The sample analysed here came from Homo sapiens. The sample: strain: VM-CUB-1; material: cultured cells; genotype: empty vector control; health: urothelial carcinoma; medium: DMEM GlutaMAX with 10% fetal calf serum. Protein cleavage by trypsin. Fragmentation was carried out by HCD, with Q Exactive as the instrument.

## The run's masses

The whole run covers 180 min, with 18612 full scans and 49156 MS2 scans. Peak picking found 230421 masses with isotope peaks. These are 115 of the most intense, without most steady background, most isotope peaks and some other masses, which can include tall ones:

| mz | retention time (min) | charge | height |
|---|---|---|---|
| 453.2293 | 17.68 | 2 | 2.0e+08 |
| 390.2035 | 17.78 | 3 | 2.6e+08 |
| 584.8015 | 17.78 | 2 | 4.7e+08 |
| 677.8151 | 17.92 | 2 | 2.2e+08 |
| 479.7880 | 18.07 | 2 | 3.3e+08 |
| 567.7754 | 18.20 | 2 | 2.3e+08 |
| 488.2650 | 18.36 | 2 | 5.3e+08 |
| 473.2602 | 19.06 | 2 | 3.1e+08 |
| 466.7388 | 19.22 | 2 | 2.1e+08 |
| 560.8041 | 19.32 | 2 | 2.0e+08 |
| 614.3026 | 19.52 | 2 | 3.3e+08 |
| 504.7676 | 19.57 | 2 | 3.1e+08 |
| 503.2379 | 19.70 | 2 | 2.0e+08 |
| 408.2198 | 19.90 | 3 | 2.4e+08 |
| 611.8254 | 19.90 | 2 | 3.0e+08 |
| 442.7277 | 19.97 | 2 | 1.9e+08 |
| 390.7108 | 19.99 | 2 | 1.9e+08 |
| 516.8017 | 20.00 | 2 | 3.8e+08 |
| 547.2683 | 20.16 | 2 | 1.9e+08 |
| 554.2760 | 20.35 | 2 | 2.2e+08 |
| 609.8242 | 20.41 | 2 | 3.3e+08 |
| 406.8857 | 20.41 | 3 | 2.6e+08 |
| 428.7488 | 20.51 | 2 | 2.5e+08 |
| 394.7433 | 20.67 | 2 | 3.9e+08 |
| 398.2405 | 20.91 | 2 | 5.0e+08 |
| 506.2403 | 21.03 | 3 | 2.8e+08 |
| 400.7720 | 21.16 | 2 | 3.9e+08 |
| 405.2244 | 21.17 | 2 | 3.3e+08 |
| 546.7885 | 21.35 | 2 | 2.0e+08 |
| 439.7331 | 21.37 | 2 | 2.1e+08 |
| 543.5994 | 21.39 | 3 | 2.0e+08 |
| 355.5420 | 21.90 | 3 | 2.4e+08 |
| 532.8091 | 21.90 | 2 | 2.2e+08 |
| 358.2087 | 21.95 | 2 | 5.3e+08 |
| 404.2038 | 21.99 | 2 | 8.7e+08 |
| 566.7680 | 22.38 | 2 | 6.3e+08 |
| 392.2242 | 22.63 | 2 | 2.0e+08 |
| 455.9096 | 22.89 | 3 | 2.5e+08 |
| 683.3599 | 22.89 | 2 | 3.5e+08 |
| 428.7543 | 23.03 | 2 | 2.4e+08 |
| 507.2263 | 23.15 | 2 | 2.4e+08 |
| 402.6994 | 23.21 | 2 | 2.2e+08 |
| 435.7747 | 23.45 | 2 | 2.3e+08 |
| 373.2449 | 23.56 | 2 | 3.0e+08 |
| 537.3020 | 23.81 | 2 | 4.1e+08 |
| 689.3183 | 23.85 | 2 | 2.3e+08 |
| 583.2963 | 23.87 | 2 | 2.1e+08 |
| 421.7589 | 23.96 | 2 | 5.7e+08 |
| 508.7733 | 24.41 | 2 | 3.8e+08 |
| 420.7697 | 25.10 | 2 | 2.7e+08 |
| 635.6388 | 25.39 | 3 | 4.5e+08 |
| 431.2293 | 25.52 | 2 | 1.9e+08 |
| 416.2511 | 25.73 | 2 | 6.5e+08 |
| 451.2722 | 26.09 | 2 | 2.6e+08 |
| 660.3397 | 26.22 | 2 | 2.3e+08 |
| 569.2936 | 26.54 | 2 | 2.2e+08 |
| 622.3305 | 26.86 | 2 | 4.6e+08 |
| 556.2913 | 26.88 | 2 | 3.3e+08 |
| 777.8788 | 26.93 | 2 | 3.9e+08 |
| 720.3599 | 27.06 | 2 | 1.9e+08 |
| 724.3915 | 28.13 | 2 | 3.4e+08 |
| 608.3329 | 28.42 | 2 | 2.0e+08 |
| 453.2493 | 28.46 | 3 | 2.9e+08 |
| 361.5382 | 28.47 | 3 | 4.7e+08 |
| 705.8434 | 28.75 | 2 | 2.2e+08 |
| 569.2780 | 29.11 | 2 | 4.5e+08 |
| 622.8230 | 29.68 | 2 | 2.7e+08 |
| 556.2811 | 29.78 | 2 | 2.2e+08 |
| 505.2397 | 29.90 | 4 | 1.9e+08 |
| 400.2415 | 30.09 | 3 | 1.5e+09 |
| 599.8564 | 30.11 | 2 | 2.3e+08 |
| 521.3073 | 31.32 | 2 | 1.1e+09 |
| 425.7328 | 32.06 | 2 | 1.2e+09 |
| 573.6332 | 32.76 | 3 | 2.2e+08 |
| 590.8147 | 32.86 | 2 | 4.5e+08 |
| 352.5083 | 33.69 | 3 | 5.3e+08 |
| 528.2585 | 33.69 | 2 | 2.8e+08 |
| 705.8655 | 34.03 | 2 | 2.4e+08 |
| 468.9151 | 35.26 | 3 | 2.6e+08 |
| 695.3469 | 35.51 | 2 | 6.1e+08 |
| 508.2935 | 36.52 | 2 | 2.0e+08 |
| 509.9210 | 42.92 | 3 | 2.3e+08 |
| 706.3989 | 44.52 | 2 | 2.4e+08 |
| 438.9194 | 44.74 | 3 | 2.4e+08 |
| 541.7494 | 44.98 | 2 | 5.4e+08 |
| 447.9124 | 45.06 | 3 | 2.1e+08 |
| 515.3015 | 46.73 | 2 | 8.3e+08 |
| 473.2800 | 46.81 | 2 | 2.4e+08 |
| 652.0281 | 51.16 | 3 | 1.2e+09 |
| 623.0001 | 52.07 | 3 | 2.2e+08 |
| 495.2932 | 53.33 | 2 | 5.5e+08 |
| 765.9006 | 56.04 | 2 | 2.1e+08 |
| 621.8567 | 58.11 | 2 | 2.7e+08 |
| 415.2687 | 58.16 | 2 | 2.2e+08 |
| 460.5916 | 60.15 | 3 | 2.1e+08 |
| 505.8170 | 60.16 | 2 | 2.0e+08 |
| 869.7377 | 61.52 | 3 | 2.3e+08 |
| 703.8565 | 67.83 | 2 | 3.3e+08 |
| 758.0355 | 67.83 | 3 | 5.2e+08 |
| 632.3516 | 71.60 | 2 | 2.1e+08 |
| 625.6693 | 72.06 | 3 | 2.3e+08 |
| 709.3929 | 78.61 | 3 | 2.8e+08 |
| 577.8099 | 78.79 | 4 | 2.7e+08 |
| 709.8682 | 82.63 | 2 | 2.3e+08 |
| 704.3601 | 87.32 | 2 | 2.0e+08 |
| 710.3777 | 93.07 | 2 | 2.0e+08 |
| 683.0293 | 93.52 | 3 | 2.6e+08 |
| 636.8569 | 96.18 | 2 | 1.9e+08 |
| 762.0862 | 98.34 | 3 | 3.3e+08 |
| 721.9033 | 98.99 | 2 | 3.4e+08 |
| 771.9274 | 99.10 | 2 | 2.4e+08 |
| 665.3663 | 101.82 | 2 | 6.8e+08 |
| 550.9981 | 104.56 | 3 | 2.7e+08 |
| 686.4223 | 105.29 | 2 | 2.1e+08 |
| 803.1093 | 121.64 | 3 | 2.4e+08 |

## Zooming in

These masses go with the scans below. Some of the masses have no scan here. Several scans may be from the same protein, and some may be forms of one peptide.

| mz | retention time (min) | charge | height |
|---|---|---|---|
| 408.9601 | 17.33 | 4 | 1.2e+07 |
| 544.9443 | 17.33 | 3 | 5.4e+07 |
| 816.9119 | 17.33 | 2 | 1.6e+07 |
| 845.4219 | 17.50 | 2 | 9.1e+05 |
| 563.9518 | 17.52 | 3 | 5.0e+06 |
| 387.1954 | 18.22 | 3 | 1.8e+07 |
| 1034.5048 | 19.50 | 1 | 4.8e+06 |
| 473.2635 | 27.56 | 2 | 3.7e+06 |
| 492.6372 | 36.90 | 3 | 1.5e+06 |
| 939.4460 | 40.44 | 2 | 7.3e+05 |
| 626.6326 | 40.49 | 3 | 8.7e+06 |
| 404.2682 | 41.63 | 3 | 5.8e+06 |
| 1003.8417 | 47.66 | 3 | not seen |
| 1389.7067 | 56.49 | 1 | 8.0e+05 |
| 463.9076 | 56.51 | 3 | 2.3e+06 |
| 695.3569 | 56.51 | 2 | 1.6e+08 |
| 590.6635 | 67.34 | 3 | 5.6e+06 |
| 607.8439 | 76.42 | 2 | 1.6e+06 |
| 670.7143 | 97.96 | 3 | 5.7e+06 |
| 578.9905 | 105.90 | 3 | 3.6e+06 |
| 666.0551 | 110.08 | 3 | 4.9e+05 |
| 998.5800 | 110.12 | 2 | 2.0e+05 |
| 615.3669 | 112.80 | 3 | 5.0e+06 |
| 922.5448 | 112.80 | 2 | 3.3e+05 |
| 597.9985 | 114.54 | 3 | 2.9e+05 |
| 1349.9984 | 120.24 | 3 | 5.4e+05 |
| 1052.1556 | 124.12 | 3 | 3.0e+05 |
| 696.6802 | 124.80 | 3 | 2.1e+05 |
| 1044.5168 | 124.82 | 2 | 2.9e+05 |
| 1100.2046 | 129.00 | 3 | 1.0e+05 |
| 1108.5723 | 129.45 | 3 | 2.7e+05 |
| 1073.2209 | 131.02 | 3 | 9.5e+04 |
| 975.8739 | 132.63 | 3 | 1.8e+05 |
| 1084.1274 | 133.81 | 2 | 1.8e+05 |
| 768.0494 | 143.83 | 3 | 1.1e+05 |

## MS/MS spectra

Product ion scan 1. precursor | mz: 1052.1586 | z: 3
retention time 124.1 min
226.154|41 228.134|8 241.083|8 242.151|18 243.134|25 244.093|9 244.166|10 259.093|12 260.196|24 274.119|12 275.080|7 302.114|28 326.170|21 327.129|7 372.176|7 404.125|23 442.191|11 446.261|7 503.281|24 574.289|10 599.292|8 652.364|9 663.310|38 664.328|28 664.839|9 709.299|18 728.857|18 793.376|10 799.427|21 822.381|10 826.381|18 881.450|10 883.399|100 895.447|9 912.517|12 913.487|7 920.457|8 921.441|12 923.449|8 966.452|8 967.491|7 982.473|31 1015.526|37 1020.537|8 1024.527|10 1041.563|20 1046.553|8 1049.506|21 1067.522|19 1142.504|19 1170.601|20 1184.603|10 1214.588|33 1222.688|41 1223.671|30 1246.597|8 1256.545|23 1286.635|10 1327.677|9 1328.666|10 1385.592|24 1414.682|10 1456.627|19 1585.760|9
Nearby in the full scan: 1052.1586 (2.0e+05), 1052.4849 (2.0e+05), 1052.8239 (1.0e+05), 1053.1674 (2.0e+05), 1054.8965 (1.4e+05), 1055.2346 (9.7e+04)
Likeliest peptide: DWNPKPLDTFLEELAENC(cam)VGYC(cam)GADIK [near certain]
Annotated peaks:
y2 +IK	260.20
y4 +AD	446.26
y5 +G	503.28
y6 +C(cam)	663.31
y7 +Y	826.38
y8 +G	883.40
y9 +V	982.47
y10 +C(cam)	1142.50
y11 +N	1256.55
y12 +E	1385.59
y13 +A	1456.63
b2 +DW	302.11
b8	966.45
b9 +T	1067.52
b10 +F	1214.59
b11 +L	1327.68
b11(2+)	664.33
b12(2+) +E	728.86
b13 +E	1585.76
b13(2+)	793.38
b21(2+)	1246.60
b9-H2O	1049.51
b10-NH3(2+)	599.29
a2	274.12
internal PK	226.15
internal EE-H2O	241.08
internal LE	243.13
internal EN	244.09
internal EE	259.09
internal NC(cam)	275.08
internal PLD	326.17
internal LEE	372.18
internal ENC(cam)	404.13
internal PLDTF	574.29

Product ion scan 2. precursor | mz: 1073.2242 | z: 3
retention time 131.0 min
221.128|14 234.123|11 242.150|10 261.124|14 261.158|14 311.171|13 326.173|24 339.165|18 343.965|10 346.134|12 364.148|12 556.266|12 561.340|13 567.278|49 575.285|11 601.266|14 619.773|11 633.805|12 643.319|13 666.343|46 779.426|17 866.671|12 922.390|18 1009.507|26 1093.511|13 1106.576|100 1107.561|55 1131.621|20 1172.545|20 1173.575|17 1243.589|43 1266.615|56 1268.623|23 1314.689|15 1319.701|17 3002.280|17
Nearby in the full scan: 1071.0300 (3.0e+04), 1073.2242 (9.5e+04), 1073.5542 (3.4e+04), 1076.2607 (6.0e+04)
Likeliest peptide: GKYLVLFFYPLDFTFVC(cam)PTEIVAFSDK at M+1 [very likely]
Annotated peaks:
y5	567.28
y6 +V	666.34
y7 +I	779.43
y9 +TE	1009.51
y10 +P	1106.58
y11 +C(cam)	1266.62
y11(2+)	633.81
b5	561.34
b9	1131.62
internal YP	261.12
internal LF	261.16
internal PLD	326.17
internal DFT	364.15

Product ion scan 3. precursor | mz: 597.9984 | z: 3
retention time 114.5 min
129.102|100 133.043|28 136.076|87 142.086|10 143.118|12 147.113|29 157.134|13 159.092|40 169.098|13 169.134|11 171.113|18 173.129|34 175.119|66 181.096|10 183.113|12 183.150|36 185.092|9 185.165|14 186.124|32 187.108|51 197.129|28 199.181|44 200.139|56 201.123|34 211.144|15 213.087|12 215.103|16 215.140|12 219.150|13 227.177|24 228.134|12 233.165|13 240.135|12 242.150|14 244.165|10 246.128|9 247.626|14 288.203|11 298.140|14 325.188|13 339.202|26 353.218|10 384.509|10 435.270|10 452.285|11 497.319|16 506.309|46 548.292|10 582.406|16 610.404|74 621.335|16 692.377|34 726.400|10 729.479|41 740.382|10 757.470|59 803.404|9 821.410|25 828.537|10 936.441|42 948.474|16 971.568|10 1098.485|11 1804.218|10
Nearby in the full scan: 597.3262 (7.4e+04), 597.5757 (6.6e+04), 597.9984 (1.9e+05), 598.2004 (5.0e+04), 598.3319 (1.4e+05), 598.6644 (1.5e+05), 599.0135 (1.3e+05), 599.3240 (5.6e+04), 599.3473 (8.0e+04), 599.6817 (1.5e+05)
Likeliest peptide: (cam)-RGLLLFVDEADAFLR [likely]
Annotated peaks:
y1 +R	175.12
y2 +L	288.20
y3 +F	435.27
y4 +A	506.31
y5 +D	621.34
y6 +A	692.38
y7 +E	821.41
y8 +D	936.44
b4	497.32
b5 +L	610.40
b6 +F	757.47
b8 +VD	971.57
y7-H2O	803.40
a5	582.41
a6	729.48

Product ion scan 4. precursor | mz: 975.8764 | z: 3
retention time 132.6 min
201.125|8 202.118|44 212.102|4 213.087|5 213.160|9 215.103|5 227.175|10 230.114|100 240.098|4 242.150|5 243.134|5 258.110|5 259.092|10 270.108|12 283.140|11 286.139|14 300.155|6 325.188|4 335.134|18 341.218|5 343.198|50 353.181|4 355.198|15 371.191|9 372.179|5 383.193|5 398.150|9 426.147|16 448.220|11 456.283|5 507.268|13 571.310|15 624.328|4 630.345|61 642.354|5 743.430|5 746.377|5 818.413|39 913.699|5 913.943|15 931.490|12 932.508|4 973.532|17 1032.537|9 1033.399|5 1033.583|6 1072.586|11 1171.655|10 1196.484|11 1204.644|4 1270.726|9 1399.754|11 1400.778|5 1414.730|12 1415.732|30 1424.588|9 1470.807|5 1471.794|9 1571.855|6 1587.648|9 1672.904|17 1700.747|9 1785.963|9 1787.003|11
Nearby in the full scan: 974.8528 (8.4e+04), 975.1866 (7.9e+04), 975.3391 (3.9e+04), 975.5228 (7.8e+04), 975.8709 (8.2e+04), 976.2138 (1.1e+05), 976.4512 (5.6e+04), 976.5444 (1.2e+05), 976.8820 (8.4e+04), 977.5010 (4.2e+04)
Likeliest peptide: (cam)-TALLDAAGVASLLTTAEVVVTEIPKEEK [likely]
Annotated peaks:
y5	630.35
y6 +I	743.43
y8 +TE	973.53
y9 +V	1072.59
y10 +V	1171.66
y11 +V	1270.73
y12 +E	1399.75
y13 +A	1470.81
y14 +T	1571.86
y15 +T	1672.90
y16 +L	1785.96
b2 +(cam)-TA	230.11
b3 +L	343.20
b4 +L	456.28
b5 +D	571.31
b6 +A	642.35
b2-H2O	212.10
b3-H2O	325.19
b6-H2O	624.33
a2	202.12
internal SL	201.13
internal LL	227.18
internal EI	243.13
internal DAA	258.11
internal EE	259.09
internal LDA	300.16
internal PKE	355.20
internal LDAA	371.19

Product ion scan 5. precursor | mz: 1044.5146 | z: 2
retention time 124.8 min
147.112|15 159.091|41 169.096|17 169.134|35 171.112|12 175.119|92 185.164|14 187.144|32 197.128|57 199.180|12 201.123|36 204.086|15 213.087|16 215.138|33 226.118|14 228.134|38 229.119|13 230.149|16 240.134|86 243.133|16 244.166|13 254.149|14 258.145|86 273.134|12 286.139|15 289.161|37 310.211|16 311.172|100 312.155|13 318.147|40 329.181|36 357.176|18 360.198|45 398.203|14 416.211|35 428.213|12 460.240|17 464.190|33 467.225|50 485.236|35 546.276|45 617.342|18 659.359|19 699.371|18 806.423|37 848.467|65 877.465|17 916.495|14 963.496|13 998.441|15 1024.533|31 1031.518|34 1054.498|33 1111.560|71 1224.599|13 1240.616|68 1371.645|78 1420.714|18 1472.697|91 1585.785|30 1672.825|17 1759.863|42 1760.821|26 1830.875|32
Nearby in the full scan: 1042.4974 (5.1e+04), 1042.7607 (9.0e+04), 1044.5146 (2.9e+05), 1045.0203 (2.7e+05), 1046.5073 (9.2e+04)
Likeliest peptide: (cam)-LSASSLTMESFAFLWAGGR [very likely]
Annotated peaks:
y1 +R	175.12
y3 +GG	289.16
y4 +A	360.20
y5 +W	546.28
y6 +L	659.36
y7 +F	806.42
y8 +A	877.47
y9 +F	1024.53
y10 +S	1111.56
y11 +E	1240.62
y12 +M	1371.65
y13 +T	1472.70
y14 +L	1585.79
y15 +S	1672.83
y16 +S	1759.86
y17 +A	1830.88
b1 +(cam)-L	171.11
b2 +S	258.15
b3 +A	329.18
b4 +S	416.21
b2-H2O	240.13
b3-H2O	311.17
b4-H2O	398.20
b5-H2O	485.24
b7-H2O	699.37
a2	230.15
internal LT-CO	187.14
internal LT-H2O	197.13
internal SL	201.12
internal LT	215.14
immonium W	159.09

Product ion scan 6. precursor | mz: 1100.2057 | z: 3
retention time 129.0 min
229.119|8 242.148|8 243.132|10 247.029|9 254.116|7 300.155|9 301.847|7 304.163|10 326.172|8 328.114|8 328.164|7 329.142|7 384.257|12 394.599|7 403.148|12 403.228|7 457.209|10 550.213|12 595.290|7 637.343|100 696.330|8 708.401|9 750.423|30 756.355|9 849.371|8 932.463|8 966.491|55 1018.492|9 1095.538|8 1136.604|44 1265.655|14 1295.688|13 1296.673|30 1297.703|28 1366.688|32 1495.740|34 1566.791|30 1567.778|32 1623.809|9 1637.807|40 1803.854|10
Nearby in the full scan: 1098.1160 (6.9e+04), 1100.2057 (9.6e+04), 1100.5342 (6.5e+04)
Likeliest peptide: DTEGFGELLQQAEQLAAETEGISELPHVER at M+2 [very likely]
Annotated peaks:
y2 +ER	304.16
y3 +V	403.23
y5 +PH	637.34
y6 +L	750.42
y8 +SE	966.49
y10 +GI	1136.60
y11 +E	1265.66
y12 +T	1366.69
y13 +E	1495.74
y14 +A	1566.79
y15 +A	1637.81
b4	403.15
b5 +F	550.21
b8 +GEL	849.37
y20-NH3(2+)	1095.54
b3-H2O	328.11
internal VE	229.12
internal LQ	242.15
internal EL	243.13
internal GEL	300.16
internal QQA	328.16

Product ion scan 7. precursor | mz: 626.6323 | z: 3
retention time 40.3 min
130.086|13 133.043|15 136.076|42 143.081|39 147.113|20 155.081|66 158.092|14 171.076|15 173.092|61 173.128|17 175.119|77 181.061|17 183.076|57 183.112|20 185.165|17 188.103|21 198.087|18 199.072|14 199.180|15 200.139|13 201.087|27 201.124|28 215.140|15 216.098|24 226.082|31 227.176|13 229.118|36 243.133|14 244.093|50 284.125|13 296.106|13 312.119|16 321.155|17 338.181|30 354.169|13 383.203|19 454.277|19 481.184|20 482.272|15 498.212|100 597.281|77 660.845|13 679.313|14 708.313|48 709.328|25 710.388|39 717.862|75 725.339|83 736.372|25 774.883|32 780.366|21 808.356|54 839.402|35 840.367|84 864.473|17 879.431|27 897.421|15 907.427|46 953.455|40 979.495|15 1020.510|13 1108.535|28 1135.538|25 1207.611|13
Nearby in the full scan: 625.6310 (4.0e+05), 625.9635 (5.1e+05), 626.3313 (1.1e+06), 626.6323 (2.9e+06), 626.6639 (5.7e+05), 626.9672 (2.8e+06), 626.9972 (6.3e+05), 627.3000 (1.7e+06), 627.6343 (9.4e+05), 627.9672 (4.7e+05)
Likeliest peptide: EAENPREVLDQVC(cam)YR [near certain]
Annotated peaks:
y1 +R	175.12
y2 +Y	338.18
y3 +C(cam)	498.21
y4 +V	597.28
y5 +Q	725.34
y6 +D	840.37
y7 +L	953.46
y11(2+)	717.86
y12(2+) +N	774.88
y13(2+) +E	839.40
b2 +EA	201.09
y1-NH3	158.09
y2-NH3	321.16
y3-NH3	481.18
y5-NH3	708.31
b2-H2O	183.08
b3-H2O	312.12
b6-H2O	679.31
b7-H2O	808.36
b8-H2O	907.43
b9-H2O	1020.51
b10-H2O	1135.54
a2	173.09
internal EV-CO	201.12
internal EN-CO	216.10
internal EN-H2O	226.08
internal EV	229.12
internal EN	244.09
internal PRE	383.20
internal PREV	482.27
internal PREVLD	710.39
immonium C(cam)	133.04
immonium Y	136.08

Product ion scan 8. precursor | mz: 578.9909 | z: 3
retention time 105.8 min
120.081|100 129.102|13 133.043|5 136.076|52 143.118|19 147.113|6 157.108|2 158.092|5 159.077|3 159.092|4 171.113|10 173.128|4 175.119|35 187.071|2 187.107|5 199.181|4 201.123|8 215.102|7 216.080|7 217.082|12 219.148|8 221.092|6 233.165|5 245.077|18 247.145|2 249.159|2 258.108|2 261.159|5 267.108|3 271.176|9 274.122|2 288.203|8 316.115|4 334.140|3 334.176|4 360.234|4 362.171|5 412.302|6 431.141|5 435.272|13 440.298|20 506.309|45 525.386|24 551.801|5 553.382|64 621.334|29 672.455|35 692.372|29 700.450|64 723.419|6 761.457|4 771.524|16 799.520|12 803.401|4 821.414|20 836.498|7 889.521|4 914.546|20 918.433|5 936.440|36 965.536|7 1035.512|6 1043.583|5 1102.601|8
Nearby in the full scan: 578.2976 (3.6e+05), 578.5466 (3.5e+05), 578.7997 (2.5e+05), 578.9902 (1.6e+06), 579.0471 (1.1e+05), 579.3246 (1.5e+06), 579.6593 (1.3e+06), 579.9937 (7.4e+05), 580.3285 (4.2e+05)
Likeliest peptide: RGLLLFVDEADAFLR [near certain]
Annotated peaks:
y1 +R	175.12
y2 +L	288.20
y3 +F	435.27
y4 +A	506.31
y5 +D	621.33
y6 +A	692.37
y7 +E	821.41
y8 +D	936.44
y9 +V	1035.51
b4	440.30
b5 +L	553.38
b6 +F	700.45
b7 +V	799.52
b8 +D	914.55
b9 +E	1043.58
y1-H2O	157.11
y1-NH3	158.09
y2-NH3	271.18
y7-H2O	803.40
y8-H2O	918.43
a4	412.30
a5	525.39
a6	672.46
a7	771.52
internal GL-CO	143.12
internal AD-CO	159.08
internal GL	171.11
internal AD	187.07
internal VD-CO	187.11
internal VD	215.10
internal DE-CO	217.08
internal FV-CO	219.15
internal LF-CO	233.17
internal DE	245.08
internal FV	247.15
internal ADA	258.11
internal LF	261.16
internal DEA	316.12
internal DAF	334.14
internal FVD	362.17
internal DEAD	431.14
immonium F	120.08

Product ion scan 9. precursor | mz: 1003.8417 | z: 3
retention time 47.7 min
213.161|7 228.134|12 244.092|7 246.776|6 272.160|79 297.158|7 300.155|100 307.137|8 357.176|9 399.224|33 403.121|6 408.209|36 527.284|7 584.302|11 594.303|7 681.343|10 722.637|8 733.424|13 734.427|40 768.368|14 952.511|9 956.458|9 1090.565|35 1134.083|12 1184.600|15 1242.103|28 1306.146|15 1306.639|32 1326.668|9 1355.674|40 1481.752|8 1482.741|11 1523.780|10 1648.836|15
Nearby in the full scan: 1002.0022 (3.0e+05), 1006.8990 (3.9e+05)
Likeliest peptide: (cam)-IEVQDTSGGTTALRPSASTQALSSSVSSSK [long shot]
Annotated peaks:
y4	408.21
y6 +SV	594.30
y7 +S	681.34
y8 +S	768.37
y10 +AL	952.51
y16	1523.78
y23(2+)	1090.57
y24(2+) +S	1134.08
y25(2+) +T	1184.60
y26(2+) +D	1242.10
y27(2+) +Q	1306.15
y28(2+) +V	1355.67
b2 +(cam)-IE	300.16
b3 +V	399.22
b4 +Q	527.28
b19-H2O(2+)	956.46
a2	272.16
internal VQ	228.13
internal QD	244.09
internal EVQ	357.18
y27(2+) M+1	1306.64

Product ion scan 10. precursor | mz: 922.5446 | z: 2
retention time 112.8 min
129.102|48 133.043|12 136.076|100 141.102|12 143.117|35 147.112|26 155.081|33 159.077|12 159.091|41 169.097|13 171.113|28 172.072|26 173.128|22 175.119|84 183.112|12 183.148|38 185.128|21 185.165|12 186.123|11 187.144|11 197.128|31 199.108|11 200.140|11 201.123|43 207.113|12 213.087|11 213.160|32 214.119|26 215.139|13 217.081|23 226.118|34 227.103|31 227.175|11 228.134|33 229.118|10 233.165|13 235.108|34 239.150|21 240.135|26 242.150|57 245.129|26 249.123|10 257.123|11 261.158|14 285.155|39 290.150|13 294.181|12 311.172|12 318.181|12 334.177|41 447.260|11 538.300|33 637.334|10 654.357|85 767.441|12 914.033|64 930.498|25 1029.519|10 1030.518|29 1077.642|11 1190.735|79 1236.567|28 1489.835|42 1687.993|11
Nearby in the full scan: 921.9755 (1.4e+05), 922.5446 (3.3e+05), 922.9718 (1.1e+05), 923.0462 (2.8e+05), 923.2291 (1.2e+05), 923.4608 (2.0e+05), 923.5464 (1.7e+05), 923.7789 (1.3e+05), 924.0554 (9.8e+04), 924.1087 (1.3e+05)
Likeliest peptide: RVVPSDLYPLVLGFLR [very likely]
Annotated peaks:
y1 +R	175.12
y9	1077.64
y10 +L	1190.74
y13 +PSD	1489.84
y15 +VV	1687.99
b6	654.36
b7 +L	767.44
b8 +Y	930.50
b2-NH3	239.15
b6-NH3	637.33
precursor-NH3(2+)	914.03
internal LGF	318.18
immonium Y	136.08

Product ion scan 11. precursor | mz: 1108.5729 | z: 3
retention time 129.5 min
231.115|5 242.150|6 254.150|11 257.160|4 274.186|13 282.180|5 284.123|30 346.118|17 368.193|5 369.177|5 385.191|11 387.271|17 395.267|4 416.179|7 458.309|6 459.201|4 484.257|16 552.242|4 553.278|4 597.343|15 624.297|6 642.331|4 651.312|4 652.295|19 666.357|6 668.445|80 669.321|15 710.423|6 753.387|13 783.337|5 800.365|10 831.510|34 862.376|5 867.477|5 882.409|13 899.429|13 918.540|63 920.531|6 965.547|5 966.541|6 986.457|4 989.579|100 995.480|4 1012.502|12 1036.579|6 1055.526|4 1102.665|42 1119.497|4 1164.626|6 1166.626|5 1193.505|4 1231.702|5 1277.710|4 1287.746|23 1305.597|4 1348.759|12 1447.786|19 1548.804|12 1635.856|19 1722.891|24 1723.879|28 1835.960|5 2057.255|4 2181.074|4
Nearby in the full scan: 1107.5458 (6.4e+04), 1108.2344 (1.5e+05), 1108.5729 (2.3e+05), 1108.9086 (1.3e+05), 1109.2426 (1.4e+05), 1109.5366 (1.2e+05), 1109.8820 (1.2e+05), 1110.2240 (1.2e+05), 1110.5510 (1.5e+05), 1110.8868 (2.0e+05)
Likeliest peptide: DSVNPGVM(ox)VLLGC(cam)GALSSTC(cam)GQLASYPLALVR at M+2 [very likely]
Annotated peaks:
y2 +VR	274.19
y3 +L	387.27
y4 +A	458.31
y6 +PL	668.45
y7 +Y	831.51
y8 +S	918.54
y9 +A	989.58
y10 +L	1102.67
y12 +GQ	1287.75
y13 +C(cam)	1447.79
y14 +T	1548.80
y15 +S	1635.86
y16 +S	1722.89
y17 +L	1835.96
y21	2181.07
b4	416.18
b7 +PGV	669.32
y2-NH3	257.16
b3-H2O	284.12
b6-H2O	552.24
b7-H2O	651.31
b7-NH3	652.30
internal QL	242.15
internal PGV	254.15
internal PLA	282.18
internal C(cam)GQ	346.12
internal VNPG	368.19
internal PLAL	395.27
internal C(cam)GQL	459.20

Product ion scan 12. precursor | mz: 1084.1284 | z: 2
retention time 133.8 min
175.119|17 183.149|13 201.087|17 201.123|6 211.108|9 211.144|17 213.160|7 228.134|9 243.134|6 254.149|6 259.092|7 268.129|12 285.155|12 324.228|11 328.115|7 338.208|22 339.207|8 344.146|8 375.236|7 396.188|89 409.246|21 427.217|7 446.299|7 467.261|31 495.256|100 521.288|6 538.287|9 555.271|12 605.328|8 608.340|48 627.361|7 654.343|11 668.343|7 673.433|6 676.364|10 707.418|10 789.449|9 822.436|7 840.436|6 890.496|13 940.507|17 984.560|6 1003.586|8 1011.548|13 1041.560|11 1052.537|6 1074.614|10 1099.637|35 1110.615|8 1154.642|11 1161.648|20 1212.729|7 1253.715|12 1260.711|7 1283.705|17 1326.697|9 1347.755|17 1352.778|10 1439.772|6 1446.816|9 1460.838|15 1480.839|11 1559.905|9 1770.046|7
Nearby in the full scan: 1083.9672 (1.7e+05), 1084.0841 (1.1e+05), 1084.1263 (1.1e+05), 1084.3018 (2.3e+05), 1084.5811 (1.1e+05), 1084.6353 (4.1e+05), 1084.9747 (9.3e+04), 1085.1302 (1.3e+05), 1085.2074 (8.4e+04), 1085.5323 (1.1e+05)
Likeliest peptide: LNGQ(-nh3)VLVFTLPLTDQVSVIK [likely]; LN(-nh3)GQVLVFTLPLTDQVSVIK [long shot]
Annotated peaks for the first candidate:
y4	446.30
y10	1099.64
y11 +L	1212.73
y13 +FT	1460.84
y14 +V	1559.91
b2 +LN	228.13
b3 +G	285.16
b4 +Q(-nh3)	396.19
b5 +V	495.26
b6 +L	608.34
b2-NH3	211.11
b3-NH3	268.13
a5	467.26
internal LP-CO	183.15
internal LP	211.14
internal VL	213.16
internal LPL	324.23
internal PLTD	427.22
internal PLTDQV	654.34

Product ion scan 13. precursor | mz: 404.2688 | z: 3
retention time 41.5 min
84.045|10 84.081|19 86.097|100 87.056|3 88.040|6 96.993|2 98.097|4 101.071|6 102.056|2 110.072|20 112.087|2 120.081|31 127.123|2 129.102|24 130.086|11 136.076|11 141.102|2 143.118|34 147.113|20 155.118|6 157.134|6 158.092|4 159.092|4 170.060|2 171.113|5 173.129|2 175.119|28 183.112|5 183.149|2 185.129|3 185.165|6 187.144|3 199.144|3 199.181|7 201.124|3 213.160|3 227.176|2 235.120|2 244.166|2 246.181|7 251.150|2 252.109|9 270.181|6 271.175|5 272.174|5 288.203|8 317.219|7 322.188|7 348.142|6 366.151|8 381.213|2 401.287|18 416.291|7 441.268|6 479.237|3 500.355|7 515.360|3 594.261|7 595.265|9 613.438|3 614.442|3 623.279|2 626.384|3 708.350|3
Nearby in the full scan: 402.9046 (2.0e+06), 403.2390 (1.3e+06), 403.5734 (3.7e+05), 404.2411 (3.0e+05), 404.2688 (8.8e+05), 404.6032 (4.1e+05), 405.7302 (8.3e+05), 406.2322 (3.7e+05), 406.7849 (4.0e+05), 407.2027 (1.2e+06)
Likeliest peptide: (cam)-LKVGLQVVAVK [likely]
Annotated peaks:
y1 +K	147.11
y2 +V	246.18
y3 +A	317.22
y4 +V	416.29
y5 +V	515.36
b1 +(cam)-L	171.11
y1-H2O	129.10
y1-NH3	130.09
y6-NH3	626.38
b2-H2O(2+)	141.10
a1	143.12
internal VGL	270.18
immonium Q-NH3	84.05
immonium K-NH3	84.08
immonium L/I	86.10
immonium Q	101.07

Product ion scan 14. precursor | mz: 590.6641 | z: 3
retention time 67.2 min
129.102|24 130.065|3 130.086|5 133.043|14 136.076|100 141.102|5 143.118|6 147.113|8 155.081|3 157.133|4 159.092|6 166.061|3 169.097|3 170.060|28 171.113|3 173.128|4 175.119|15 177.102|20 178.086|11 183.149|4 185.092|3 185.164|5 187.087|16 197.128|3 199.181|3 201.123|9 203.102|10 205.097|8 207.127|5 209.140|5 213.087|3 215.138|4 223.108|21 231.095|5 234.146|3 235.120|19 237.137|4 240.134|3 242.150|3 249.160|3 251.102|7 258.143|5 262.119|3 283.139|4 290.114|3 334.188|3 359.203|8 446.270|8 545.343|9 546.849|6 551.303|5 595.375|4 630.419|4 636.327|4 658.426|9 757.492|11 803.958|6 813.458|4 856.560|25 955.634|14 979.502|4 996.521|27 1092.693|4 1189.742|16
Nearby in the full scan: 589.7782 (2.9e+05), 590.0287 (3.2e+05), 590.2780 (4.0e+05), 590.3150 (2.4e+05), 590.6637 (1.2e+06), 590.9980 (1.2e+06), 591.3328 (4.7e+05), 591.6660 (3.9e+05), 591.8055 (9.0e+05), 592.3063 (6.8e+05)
Likeliest peptide: YSGLC(cam)PHVVVLVATVR [near certain]
Annotated peaks:
y1 +R	175.12
y4 +ATV	446.27
y5 +V	545.34
y6 +L	658.43
y7 +V	757.49
y8 +V	856.56
y9 +V	955.63
y10 +H	1092.69
y10(2+)	546.85
y11 +P	1189.74
y11(2+)	595.38
y15(2+)	803.96
b2 +YS	251.10
b3-H2O	290.11
a2	223.11
internal GL-CO	143.12
internal GL	171.11
internal TV-CO	173.13
internal TV	201.12
internal HV-CO	209.14
internal PH	235.12
internal HV	237.14
internal SGL-H2O	240.13
internal SGL	258.14
internal PHV	334.19
immonium C(cam)	133.04
immonium Y	136.08

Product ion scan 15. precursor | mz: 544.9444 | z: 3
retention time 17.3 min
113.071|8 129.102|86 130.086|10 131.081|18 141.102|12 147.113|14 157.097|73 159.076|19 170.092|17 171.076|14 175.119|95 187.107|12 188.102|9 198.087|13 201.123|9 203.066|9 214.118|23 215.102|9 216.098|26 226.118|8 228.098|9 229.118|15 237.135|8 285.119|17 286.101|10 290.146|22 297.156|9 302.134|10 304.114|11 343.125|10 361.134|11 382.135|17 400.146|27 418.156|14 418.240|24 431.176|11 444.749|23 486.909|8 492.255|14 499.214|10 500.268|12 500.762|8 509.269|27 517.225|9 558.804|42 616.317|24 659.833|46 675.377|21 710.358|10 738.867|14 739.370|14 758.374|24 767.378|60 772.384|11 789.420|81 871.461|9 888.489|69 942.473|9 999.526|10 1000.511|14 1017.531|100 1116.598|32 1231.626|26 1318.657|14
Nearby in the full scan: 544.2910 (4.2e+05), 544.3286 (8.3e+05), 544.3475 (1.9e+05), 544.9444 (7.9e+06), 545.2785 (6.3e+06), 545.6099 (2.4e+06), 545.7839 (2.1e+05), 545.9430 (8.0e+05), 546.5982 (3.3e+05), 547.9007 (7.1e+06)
Likeliest peptide: VGGTSDVEVNEKKDR [near certain]
Annotated peaks:
y1 +R	175.12
y2 +D	290.15
y3 +K	418.24
y5 +EK	675.38
y6 +N	789.42
y7 +V	888.49
y7(2+)	444.75
y8 +E	1017.53
y8(2+)	509.27
y9 +V	1116.60
y9(2+)	558.80
y10 +D	1231.63
y10(2+)	616.32
y11 +S	1318.66
y11(2+)	659.83
y12(2+) +T	710.36
y13(2+) +G	738.87
y14(2+) +G	767.38
b2 +VG	157.10
b3 +G	214.12
b6 +TSD	517.23
y7-NH3	871.46
y8-H2O	999.53
y8-NH3	1000.51
y8-H2O(2+)	500.27
y14-H2O(2+)	758.37
b4-H2O	297.16
b6-H2O	499.21
a2	129.10
internal GT-CO	131.08
internal GT	159.08
internal DV-CO	187.11
internal GGT-H2O	198.09
internal VE-CO	201.12
internal SD	203.07
internal DV	215.10
internal GGT	216.10
internal VE	229.12
internal TSD-H2O	286.10
internal SDV	302.13
internal TSD	304.11
internal GTSD	361.13
internal SDVE	431.18
y13(2+) M+1	739.37

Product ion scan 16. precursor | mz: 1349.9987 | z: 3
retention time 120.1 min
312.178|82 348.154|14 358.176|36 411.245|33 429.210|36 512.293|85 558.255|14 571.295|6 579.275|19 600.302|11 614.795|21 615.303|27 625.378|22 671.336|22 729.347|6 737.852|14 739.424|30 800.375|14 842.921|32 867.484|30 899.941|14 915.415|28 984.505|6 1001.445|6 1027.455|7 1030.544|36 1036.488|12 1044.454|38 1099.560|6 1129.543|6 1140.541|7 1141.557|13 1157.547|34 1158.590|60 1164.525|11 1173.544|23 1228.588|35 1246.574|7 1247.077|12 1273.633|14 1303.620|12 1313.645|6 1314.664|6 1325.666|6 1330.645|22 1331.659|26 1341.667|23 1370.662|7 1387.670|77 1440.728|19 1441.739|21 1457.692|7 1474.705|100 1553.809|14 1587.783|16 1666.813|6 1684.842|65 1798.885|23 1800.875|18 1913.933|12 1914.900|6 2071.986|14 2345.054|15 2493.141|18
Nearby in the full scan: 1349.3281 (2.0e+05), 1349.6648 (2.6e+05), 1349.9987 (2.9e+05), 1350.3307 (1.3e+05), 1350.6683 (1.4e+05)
Likeliest peptide: MATEQRPFHLVVFGASGFTGQFVTEEVAREQ(-nh3)VDPER [long shot]; MATEQRPFHLVVFGASGFTGQ(-nh3)FVTEEVAREQVDPER [long shot]
Annotated peaks for the first candidate:
y5	615.30
y16	1914.90
y23(2+)	1246.57
b15	1684.84
b15(2+)	842.92
y21-H2O(2+)	1173.54
b27-H2O(2+)	1474.71
y23(2+) M+1	1247.08

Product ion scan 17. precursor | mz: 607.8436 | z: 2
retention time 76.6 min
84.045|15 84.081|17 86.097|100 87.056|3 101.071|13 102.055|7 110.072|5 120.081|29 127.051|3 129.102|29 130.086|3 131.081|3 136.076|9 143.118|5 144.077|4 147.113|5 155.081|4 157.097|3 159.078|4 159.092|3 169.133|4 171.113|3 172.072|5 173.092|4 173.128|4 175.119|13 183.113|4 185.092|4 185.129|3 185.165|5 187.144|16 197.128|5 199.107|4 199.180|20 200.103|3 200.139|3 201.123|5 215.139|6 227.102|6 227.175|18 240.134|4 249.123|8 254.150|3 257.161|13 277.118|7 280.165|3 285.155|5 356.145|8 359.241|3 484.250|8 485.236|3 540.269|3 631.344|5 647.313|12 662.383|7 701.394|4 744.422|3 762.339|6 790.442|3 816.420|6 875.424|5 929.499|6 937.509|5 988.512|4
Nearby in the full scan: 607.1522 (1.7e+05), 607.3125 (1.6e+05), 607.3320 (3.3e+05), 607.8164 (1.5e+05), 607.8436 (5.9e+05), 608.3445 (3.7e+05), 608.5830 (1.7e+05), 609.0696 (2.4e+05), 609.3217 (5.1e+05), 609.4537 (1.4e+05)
Likeliest peptide: LLLLDYPPDR [near certain]
Annotated peaks:
y1 +R	175.12
y4 +PPD	484.25
y5 +Y	647.31
y6 +D	762.34
y7 +L	875.42
y8 +L	988.51
b2 +LL	227.18
a2	199.18
immonium L/I	86.10
immonium Y	136.08

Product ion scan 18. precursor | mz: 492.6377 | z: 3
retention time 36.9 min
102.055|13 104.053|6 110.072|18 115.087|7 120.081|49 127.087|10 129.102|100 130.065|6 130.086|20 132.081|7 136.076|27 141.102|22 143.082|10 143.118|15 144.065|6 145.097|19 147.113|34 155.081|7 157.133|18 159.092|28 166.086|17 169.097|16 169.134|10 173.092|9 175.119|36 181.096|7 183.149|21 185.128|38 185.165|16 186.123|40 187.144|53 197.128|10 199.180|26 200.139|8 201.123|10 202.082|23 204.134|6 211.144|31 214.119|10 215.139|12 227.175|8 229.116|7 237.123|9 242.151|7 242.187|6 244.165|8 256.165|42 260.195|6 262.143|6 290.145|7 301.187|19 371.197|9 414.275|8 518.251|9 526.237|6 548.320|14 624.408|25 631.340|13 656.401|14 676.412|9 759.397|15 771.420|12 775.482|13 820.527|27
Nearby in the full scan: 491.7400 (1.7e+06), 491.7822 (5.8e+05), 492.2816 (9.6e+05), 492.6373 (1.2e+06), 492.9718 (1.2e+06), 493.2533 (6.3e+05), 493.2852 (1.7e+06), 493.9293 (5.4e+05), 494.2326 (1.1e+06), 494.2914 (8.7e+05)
Likeliest peptide: NVSNLKPVPLIGPK [near certain]
Annotated peaks:
y1 +K	147.11
y2 +P	244.17
y3 +G	301.19
y4 +I	414.28
y6 +PL	624.41
y8 +PV	820.53
b2 +NV	214.12
y1-H2O	129.10
y1-NH3	130.09
a2	186.12

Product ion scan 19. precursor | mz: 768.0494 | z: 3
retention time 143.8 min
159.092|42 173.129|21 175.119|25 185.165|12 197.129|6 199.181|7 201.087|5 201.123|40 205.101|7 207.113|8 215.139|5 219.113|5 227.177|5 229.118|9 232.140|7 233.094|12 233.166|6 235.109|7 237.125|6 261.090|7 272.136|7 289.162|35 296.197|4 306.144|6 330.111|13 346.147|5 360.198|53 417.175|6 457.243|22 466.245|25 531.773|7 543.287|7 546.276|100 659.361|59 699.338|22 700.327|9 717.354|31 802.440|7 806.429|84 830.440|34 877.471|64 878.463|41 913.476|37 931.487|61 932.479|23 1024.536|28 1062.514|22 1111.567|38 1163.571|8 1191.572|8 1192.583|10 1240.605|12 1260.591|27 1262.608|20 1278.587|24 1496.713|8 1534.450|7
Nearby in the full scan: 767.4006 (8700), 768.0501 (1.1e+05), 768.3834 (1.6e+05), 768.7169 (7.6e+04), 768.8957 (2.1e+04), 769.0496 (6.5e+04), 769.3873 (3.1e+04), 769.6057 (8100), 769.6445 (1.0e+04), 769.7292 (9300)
Against scan 5, this peptide measures about 214.11 Da heavier. The peaks in common include that scan's y4, y5, y6, y7, y8, y9, y10 and y11. Shifted by that mass: that scan's b3 to 543.29 (b5 here).
Likeliest peptide: DRLSASSLTMESFAFLWAGGR [near certain]
Annotated peaks:
y1 +R	175.12
y2 +G	232.14
y3 +G	289.16
y4 +A	360.20
y5 +W	546.28
y6 +L	659.36
y7 +F	806.43
y8 +A	877.47
y9 +F	1024.54
y10 +S	1111.57
y11 +E	1240.61
b2 +DR	272.14
b5 +LSA	543.29
b7 +SS	717.35
b8 +L	830.44
b9 +T	931.49
b9(2+)	466.25
b10 +M	1062.51
b10(2+)	531.77
b11 +E	1191.57
b12 +S	1278.59
b14 +FA	1496.71
b7-H2O	699.34
b7-NH3	700.33
b9-H2O	913.48
b9-H2O(2+)	457.24
b12-H2O	1260.59
a8	802.44
a11	1163.57
internal LS-CO	173.13
internal LT-H2O	197.13
internal LS	201.12
internal TM-CO	205.10
internal SF-CO	207.11
internal LT	215.14
internal FA	219.11
internal TM	233.09
internal SF	235.11
internal ME	261.09
internal SFA	306.14
immonium W	159.09
b11 M+1	1192.58

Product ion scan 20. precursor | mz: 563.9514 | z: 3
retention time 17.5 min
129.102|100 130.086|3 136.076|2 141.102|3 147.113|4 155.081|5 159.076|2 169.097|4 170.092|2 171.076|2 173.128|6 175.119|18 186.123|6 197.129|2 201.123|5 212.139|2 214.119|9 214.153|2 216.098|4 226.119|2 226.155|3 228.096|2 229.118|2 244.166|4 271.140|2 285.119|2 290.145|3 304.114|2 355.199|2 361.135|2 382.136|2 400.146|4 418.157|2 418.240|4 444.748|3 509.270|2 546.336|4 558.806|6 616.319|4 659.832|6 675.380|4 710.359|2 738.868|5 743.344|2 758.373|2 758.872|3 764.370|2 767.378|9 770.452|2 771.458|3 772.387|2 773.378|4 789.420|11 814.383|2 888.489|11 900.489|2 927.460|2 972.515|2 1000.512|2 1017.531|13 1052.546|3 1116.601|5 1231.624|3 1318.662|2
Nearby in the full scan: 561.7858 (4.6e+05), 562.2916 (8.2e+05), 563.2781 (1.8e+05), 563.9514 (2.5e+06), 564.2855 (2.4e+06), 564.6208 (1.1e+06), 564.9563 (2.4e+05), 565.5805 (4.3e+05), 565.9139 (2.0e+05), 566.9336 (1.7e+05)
Against scan 15, this peptide measures about 57.02 Da heavier. Shared peaks include scan 15's y9(2+), y10, y10(2+), y11, y11(2+), y12(2+), y13(2+) and y14(2+). Shifted by that mass: that scan's b2 to 214.12, b3 to 271.14.
Likeliest peptide: (cam)-VGGTSDVEVNEKKDR [very likely]
Annotated peaks:
y1 +R	175.12
y2 +D	290.15
y3 +K	418.24
y4 +K	546.34
y5 +E	675.38
y6 +N	789.42
y7 +V	888.49
y7(2+)	444.75
y8 +E	1017.53
y8(2+)	509.27
y9 +V	1116.60
y9(2+)	558.81
y10 +D	1231.62
y10(2+)	616.32
y11 +S	1318.66
y11(2+)	659.83
y12(2+) +T	710.36
y13(2+) +G	738.87
y14(2+) +G	767.38
b2 +(cam)-VG	214.12
b3 +G	271.14
b14(2+)	758.37
y6-NH3	772.39
y8-NH3	1000.51
y14-NH3(2+)	758.87
a1	129.10
a2	186.12
internal GT	159.08
internal VE-CO	201.12
internal GGT	216.10
internal VE	229.12
internal TSD	304.11
internal GTSD	361.14

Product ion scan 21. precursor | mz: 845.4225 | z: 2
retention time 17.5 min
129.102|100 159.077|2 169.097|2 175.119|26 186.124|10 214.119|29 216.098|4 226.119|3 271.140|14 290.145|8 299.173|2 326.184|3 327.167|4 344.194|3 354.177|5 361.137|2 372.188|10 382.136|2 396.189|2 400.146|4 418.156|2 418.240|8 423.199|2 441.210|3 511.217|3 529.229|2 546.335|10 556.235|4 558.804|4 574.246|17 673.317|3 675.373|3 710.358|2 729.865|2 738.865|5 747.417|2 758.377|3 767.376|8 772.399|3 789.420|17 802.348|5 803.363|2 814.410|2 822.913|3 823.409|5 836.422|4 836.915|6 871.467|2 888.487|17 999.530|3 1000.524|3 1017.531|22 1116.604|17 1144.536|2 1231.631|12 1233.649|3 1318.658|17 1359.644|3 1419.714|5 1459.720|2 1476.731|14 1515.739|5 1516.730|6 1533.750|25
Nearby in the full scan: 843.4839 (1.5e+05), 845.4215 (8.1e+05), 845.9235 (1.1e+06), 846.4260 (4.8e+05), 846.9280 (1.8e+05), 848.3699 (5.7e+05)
The same neutral mass as scan 20, in a different charge state and at about the same time. The peaks in common include scan 20's y8, y9, y9(2+), y10, y11, y12(2+), y13(2+) and y14(2+).
Likeliest peptide: (cam)-VGGTSDVEVNEKKDR [very likely]
Annotated peaks:
y1 +R	175.12
y2 +D	290.15
y3 +K	418.24
y4 +K	546.34
y5 +E	675.37
y6 +N	789.42
y7 +V	888.49
y8 +E	1017.53
y9 +V	1116.60
y9(2+)	558.80
y10 +D	1231.63
y11 +S	1318.66
y12 +T	1419.71
y12(2+)	710.36
y13 +G	1476.73
y13(2+)	738.87
y14 +G	1533.75
y14(2+)	767.38
b2 +(cam)-VG	214.12
b3 +G	271.14
b4 +T	372.19
b6 +SD	574.25
b7 +V	673.32
b8 +E	802.35
b14	1515.74
b14(2+)	758.38
y6-NH3	772.40
y7-NH3	871.47
y8-H2O	999.53
y13-NH3	1459.72
y13-H2O(2+)	729.87
y14-NH3	1516.73
b4-H2O	354.18
b5-H2O	441.21
b6-H2O	556.24
a1	129.10
a2	186.12
a4	344.19
precursor-H2O(2+)	836.42
precursor-NH3(2+)	836.92
internal GT	159.08
internal GGT	216.10
internal GTSD	361.14

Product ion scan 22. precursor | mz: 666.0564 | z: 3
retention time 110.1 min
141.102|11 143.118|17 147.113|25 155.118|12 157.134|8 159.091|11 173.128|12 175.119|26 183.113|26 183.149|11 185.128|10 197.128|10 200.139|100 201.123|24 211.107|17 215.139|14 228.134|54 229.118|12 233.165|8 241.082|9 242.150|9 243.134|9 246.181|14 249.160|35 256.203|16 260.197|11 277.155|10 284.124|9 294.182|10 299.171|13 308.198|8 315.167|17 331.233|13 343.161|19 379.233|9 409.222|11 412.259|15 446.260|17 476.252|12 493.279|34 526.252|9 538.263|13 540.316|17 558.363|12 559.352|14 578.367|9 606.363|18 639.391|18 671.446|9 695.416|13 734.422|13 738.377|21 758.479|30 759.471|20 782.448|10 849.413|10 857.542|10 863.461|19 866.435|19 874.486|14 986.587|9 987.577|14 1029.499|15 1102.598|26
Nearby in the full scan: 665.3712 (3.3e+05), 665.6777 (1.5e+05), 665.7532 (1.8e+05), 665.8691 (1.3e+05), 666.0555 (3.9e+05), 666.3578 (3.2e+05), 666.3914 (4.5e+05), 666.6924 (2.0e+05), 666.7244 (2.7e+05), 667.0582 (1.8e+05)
Likeliest peptide: LYPPLANIQEVSINIAIK [near certain]
Annotated peaks:
y1 +K	147.11
y2 +I	260.20
y3 +A	331.23
y5 +NI	558.36
y6 +I	671.45
y7 +S	758.48
y8 +V	857.54
y9 +E	986.59
b2 +LY	277.16
a2	249.16

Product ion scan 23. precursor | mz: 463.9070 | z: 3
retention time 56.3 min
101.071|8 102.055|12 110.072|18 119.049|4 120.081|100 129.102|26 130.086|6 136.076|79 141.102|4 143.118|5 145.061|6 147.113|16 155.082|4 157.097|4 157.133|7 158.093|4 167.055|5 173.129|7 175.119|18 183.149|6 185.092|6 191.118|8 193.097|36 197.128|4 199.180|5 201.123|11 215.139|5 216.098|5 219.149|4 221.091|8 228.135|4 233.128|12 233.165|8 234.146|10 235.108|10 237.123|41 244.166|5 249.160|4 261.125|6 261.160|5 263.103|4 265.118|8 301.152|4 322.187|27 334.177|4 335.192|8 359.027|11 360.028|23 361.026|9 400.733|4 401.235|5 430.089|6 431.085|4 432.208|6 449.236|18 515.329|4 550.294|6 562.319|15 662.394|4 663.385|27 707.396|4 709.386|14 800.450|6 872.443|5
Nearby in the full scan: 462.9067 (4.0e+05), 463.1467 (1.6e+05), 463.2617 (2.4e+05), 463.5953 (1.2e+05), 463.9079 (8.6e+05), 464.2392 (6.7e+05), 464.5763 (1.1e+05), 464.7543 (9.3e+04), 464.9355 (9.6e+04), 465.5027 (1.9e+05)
Likeliest peptide: GYISPYFINTSK [near certain]
Annotated peaks:
y1 +K	147.11
y2 +S	234.15
y3 +T	335.19
y4 +N	449.24
y5 +I	562.32
y6 +F	709.39
y7 +Y	872.44
b2 +GY	221.09
b3 +I	334.18
y1-H2O	129.10
y1-NH3	130.09
y4-NH3	432.21
a2	193.10
internal SP-CO	157.10
internal IS-CO	173.13
internal SP	185.09
internal IS	201.12
internal NT	216.10
internal IN	228.14
internal PY-CO	233.13
internal FI-CO	233.17
internal PY	261.13
internal FI	261.16
immonium F	120.08
immonium Y	136.08

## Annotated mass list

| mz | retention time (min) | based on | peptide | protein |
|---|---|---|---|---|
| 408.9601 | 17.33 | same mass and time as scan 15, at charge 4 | VGGTSDVEVNEKKDR | HSPD1 |
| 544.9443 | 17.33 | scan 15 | VGGTSDVEVNEKKDR | HSPD1 |
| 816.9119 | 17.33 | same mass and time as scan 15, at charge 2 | VGGTSDVEVNEKKDR | HSPD1 |
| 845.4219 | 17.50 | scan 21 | (cam)-VGGTSDVEVNEKKDR | HSPD1 |
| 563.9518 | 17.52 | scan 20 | (cam)-VGGTSDVEVNEKKDR | HSPD1 |
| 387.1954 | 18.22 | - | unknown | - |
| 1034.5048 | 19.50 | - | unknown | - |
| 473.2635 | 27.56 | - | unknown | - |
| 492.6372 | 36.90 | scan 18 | NVSNLKPVPLIGPK | SCCPDH |
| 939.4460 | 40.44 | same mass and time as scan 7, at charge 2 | EAENPREVLDQVC(cam)YR | SF3A1 |
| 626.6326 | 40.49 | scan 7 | EAENPREVLDQVC(cam)YR | SF3A1 |
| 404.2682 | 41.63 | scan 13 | (cam)-LKVGLQVVAVK (uncertain) | HSPD1, if the peptide is right |
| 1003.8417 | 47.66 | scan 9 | (cam)-IEVQDTSGGTTALRPSASTQALSSSVSSSK (only a guess) | DDB1, if the peptide is right |
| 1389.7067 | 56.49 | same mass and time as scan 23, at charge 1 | GYISPYFINTSK | HSPD1 |
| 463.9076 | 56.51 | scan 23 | GYISPYFINTSK | HSPD1 |
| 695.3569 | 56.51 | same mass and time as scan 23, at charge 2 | GYISPYFINTSK | HSPD1 |
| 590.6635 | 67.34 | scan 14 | YSGLC(cam)PHVVVLVATVR | MTHFD1 |
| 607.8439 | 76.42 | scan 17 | LLLLDYPPDR | PLOD3 |
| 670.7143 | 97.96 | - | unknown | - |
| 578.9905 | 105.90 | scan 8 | RGLLLFVDEADAFLR | ATAD3A (or a close relative) |
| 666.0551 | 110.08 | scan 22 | LYPPLANIQEVSINIAIK | ME2 |
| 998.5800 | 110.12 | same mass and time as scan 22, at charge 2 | LYPPLANIQEVSINIAIK | ME2 |
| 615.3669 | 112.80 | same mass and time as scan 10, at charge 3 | RVVPSDLYPLVLGFLR | NOLC1 |
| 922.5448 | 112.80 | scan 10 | RVVPSDLYPLVLGFLR | NOLC1 |
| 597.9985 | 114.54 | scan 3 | (cam)-RGLLLFVDEADAFLR (uncertain) | ATAD3A (or a close relative), if the peptide is right |
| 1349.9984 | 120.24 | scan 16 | MATEQRPFHLVVFGASGFTGQFVTEEVAREQ(-nh3)VDPER (only a guess) | SCCPDH, if the peptide is right |
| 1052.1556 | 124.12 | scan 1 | DWNPKPLDTFLEELAENC(cam)VGYC(cam)GADIK | ATAD2 |
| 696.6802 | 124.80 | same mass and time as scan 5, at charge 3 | (cam)-LSASSLTMESFAFLWAGGR | HNRNPU |
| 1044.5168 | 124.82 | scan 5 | (cam)-LSASSLTMESFAFLWAGGR | HNRNPU |
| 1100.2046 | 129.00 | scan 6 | DTEGFGELLQQAEQLAAETEGISELPHVER at M+2 | NUP93 |
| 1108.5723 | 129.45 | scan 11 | DSVNPGVM(ox)VLLGC(cam)GALSSTC(cam)GQLASYPLALVR at M+2 | SLC25A24 |
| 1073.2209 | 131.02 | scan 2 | GKYLVLFFYPLDFTFVC(cam)PTEIVAFSDK at M+1 | PRDX3 |
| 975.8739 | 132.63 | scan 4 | (cam)-TALLDAAGVASLLTTAEVVVTEIPKEEK (uncertain) | HSPD1, if the peptide is right |
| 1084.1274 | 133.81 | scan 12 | LNGQ(-nh3)VLVFTLPLTDQVSVIK (uncertain) | SF3A1, if the peptide is right |
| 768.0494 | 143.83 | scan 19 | DRLSASSLTMESFAFLWAGGR | HNRNPU |

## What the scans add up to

- Scans 5 and 19: 2 peptides of Heterogeneous nuclear ribonucleoprotein U (HNRNPU, Q00839). These scans cover residues 304-324 of its 825 residues.
- Scans 15, 20, 21 and 23: 2 peptides of 60 kDa heat shock protein, mitochondrial (HSPD1, P10809). These scans cover residues 222-233 and 406-420 of its 573 residues. Scans 4 and 13 may belong here too.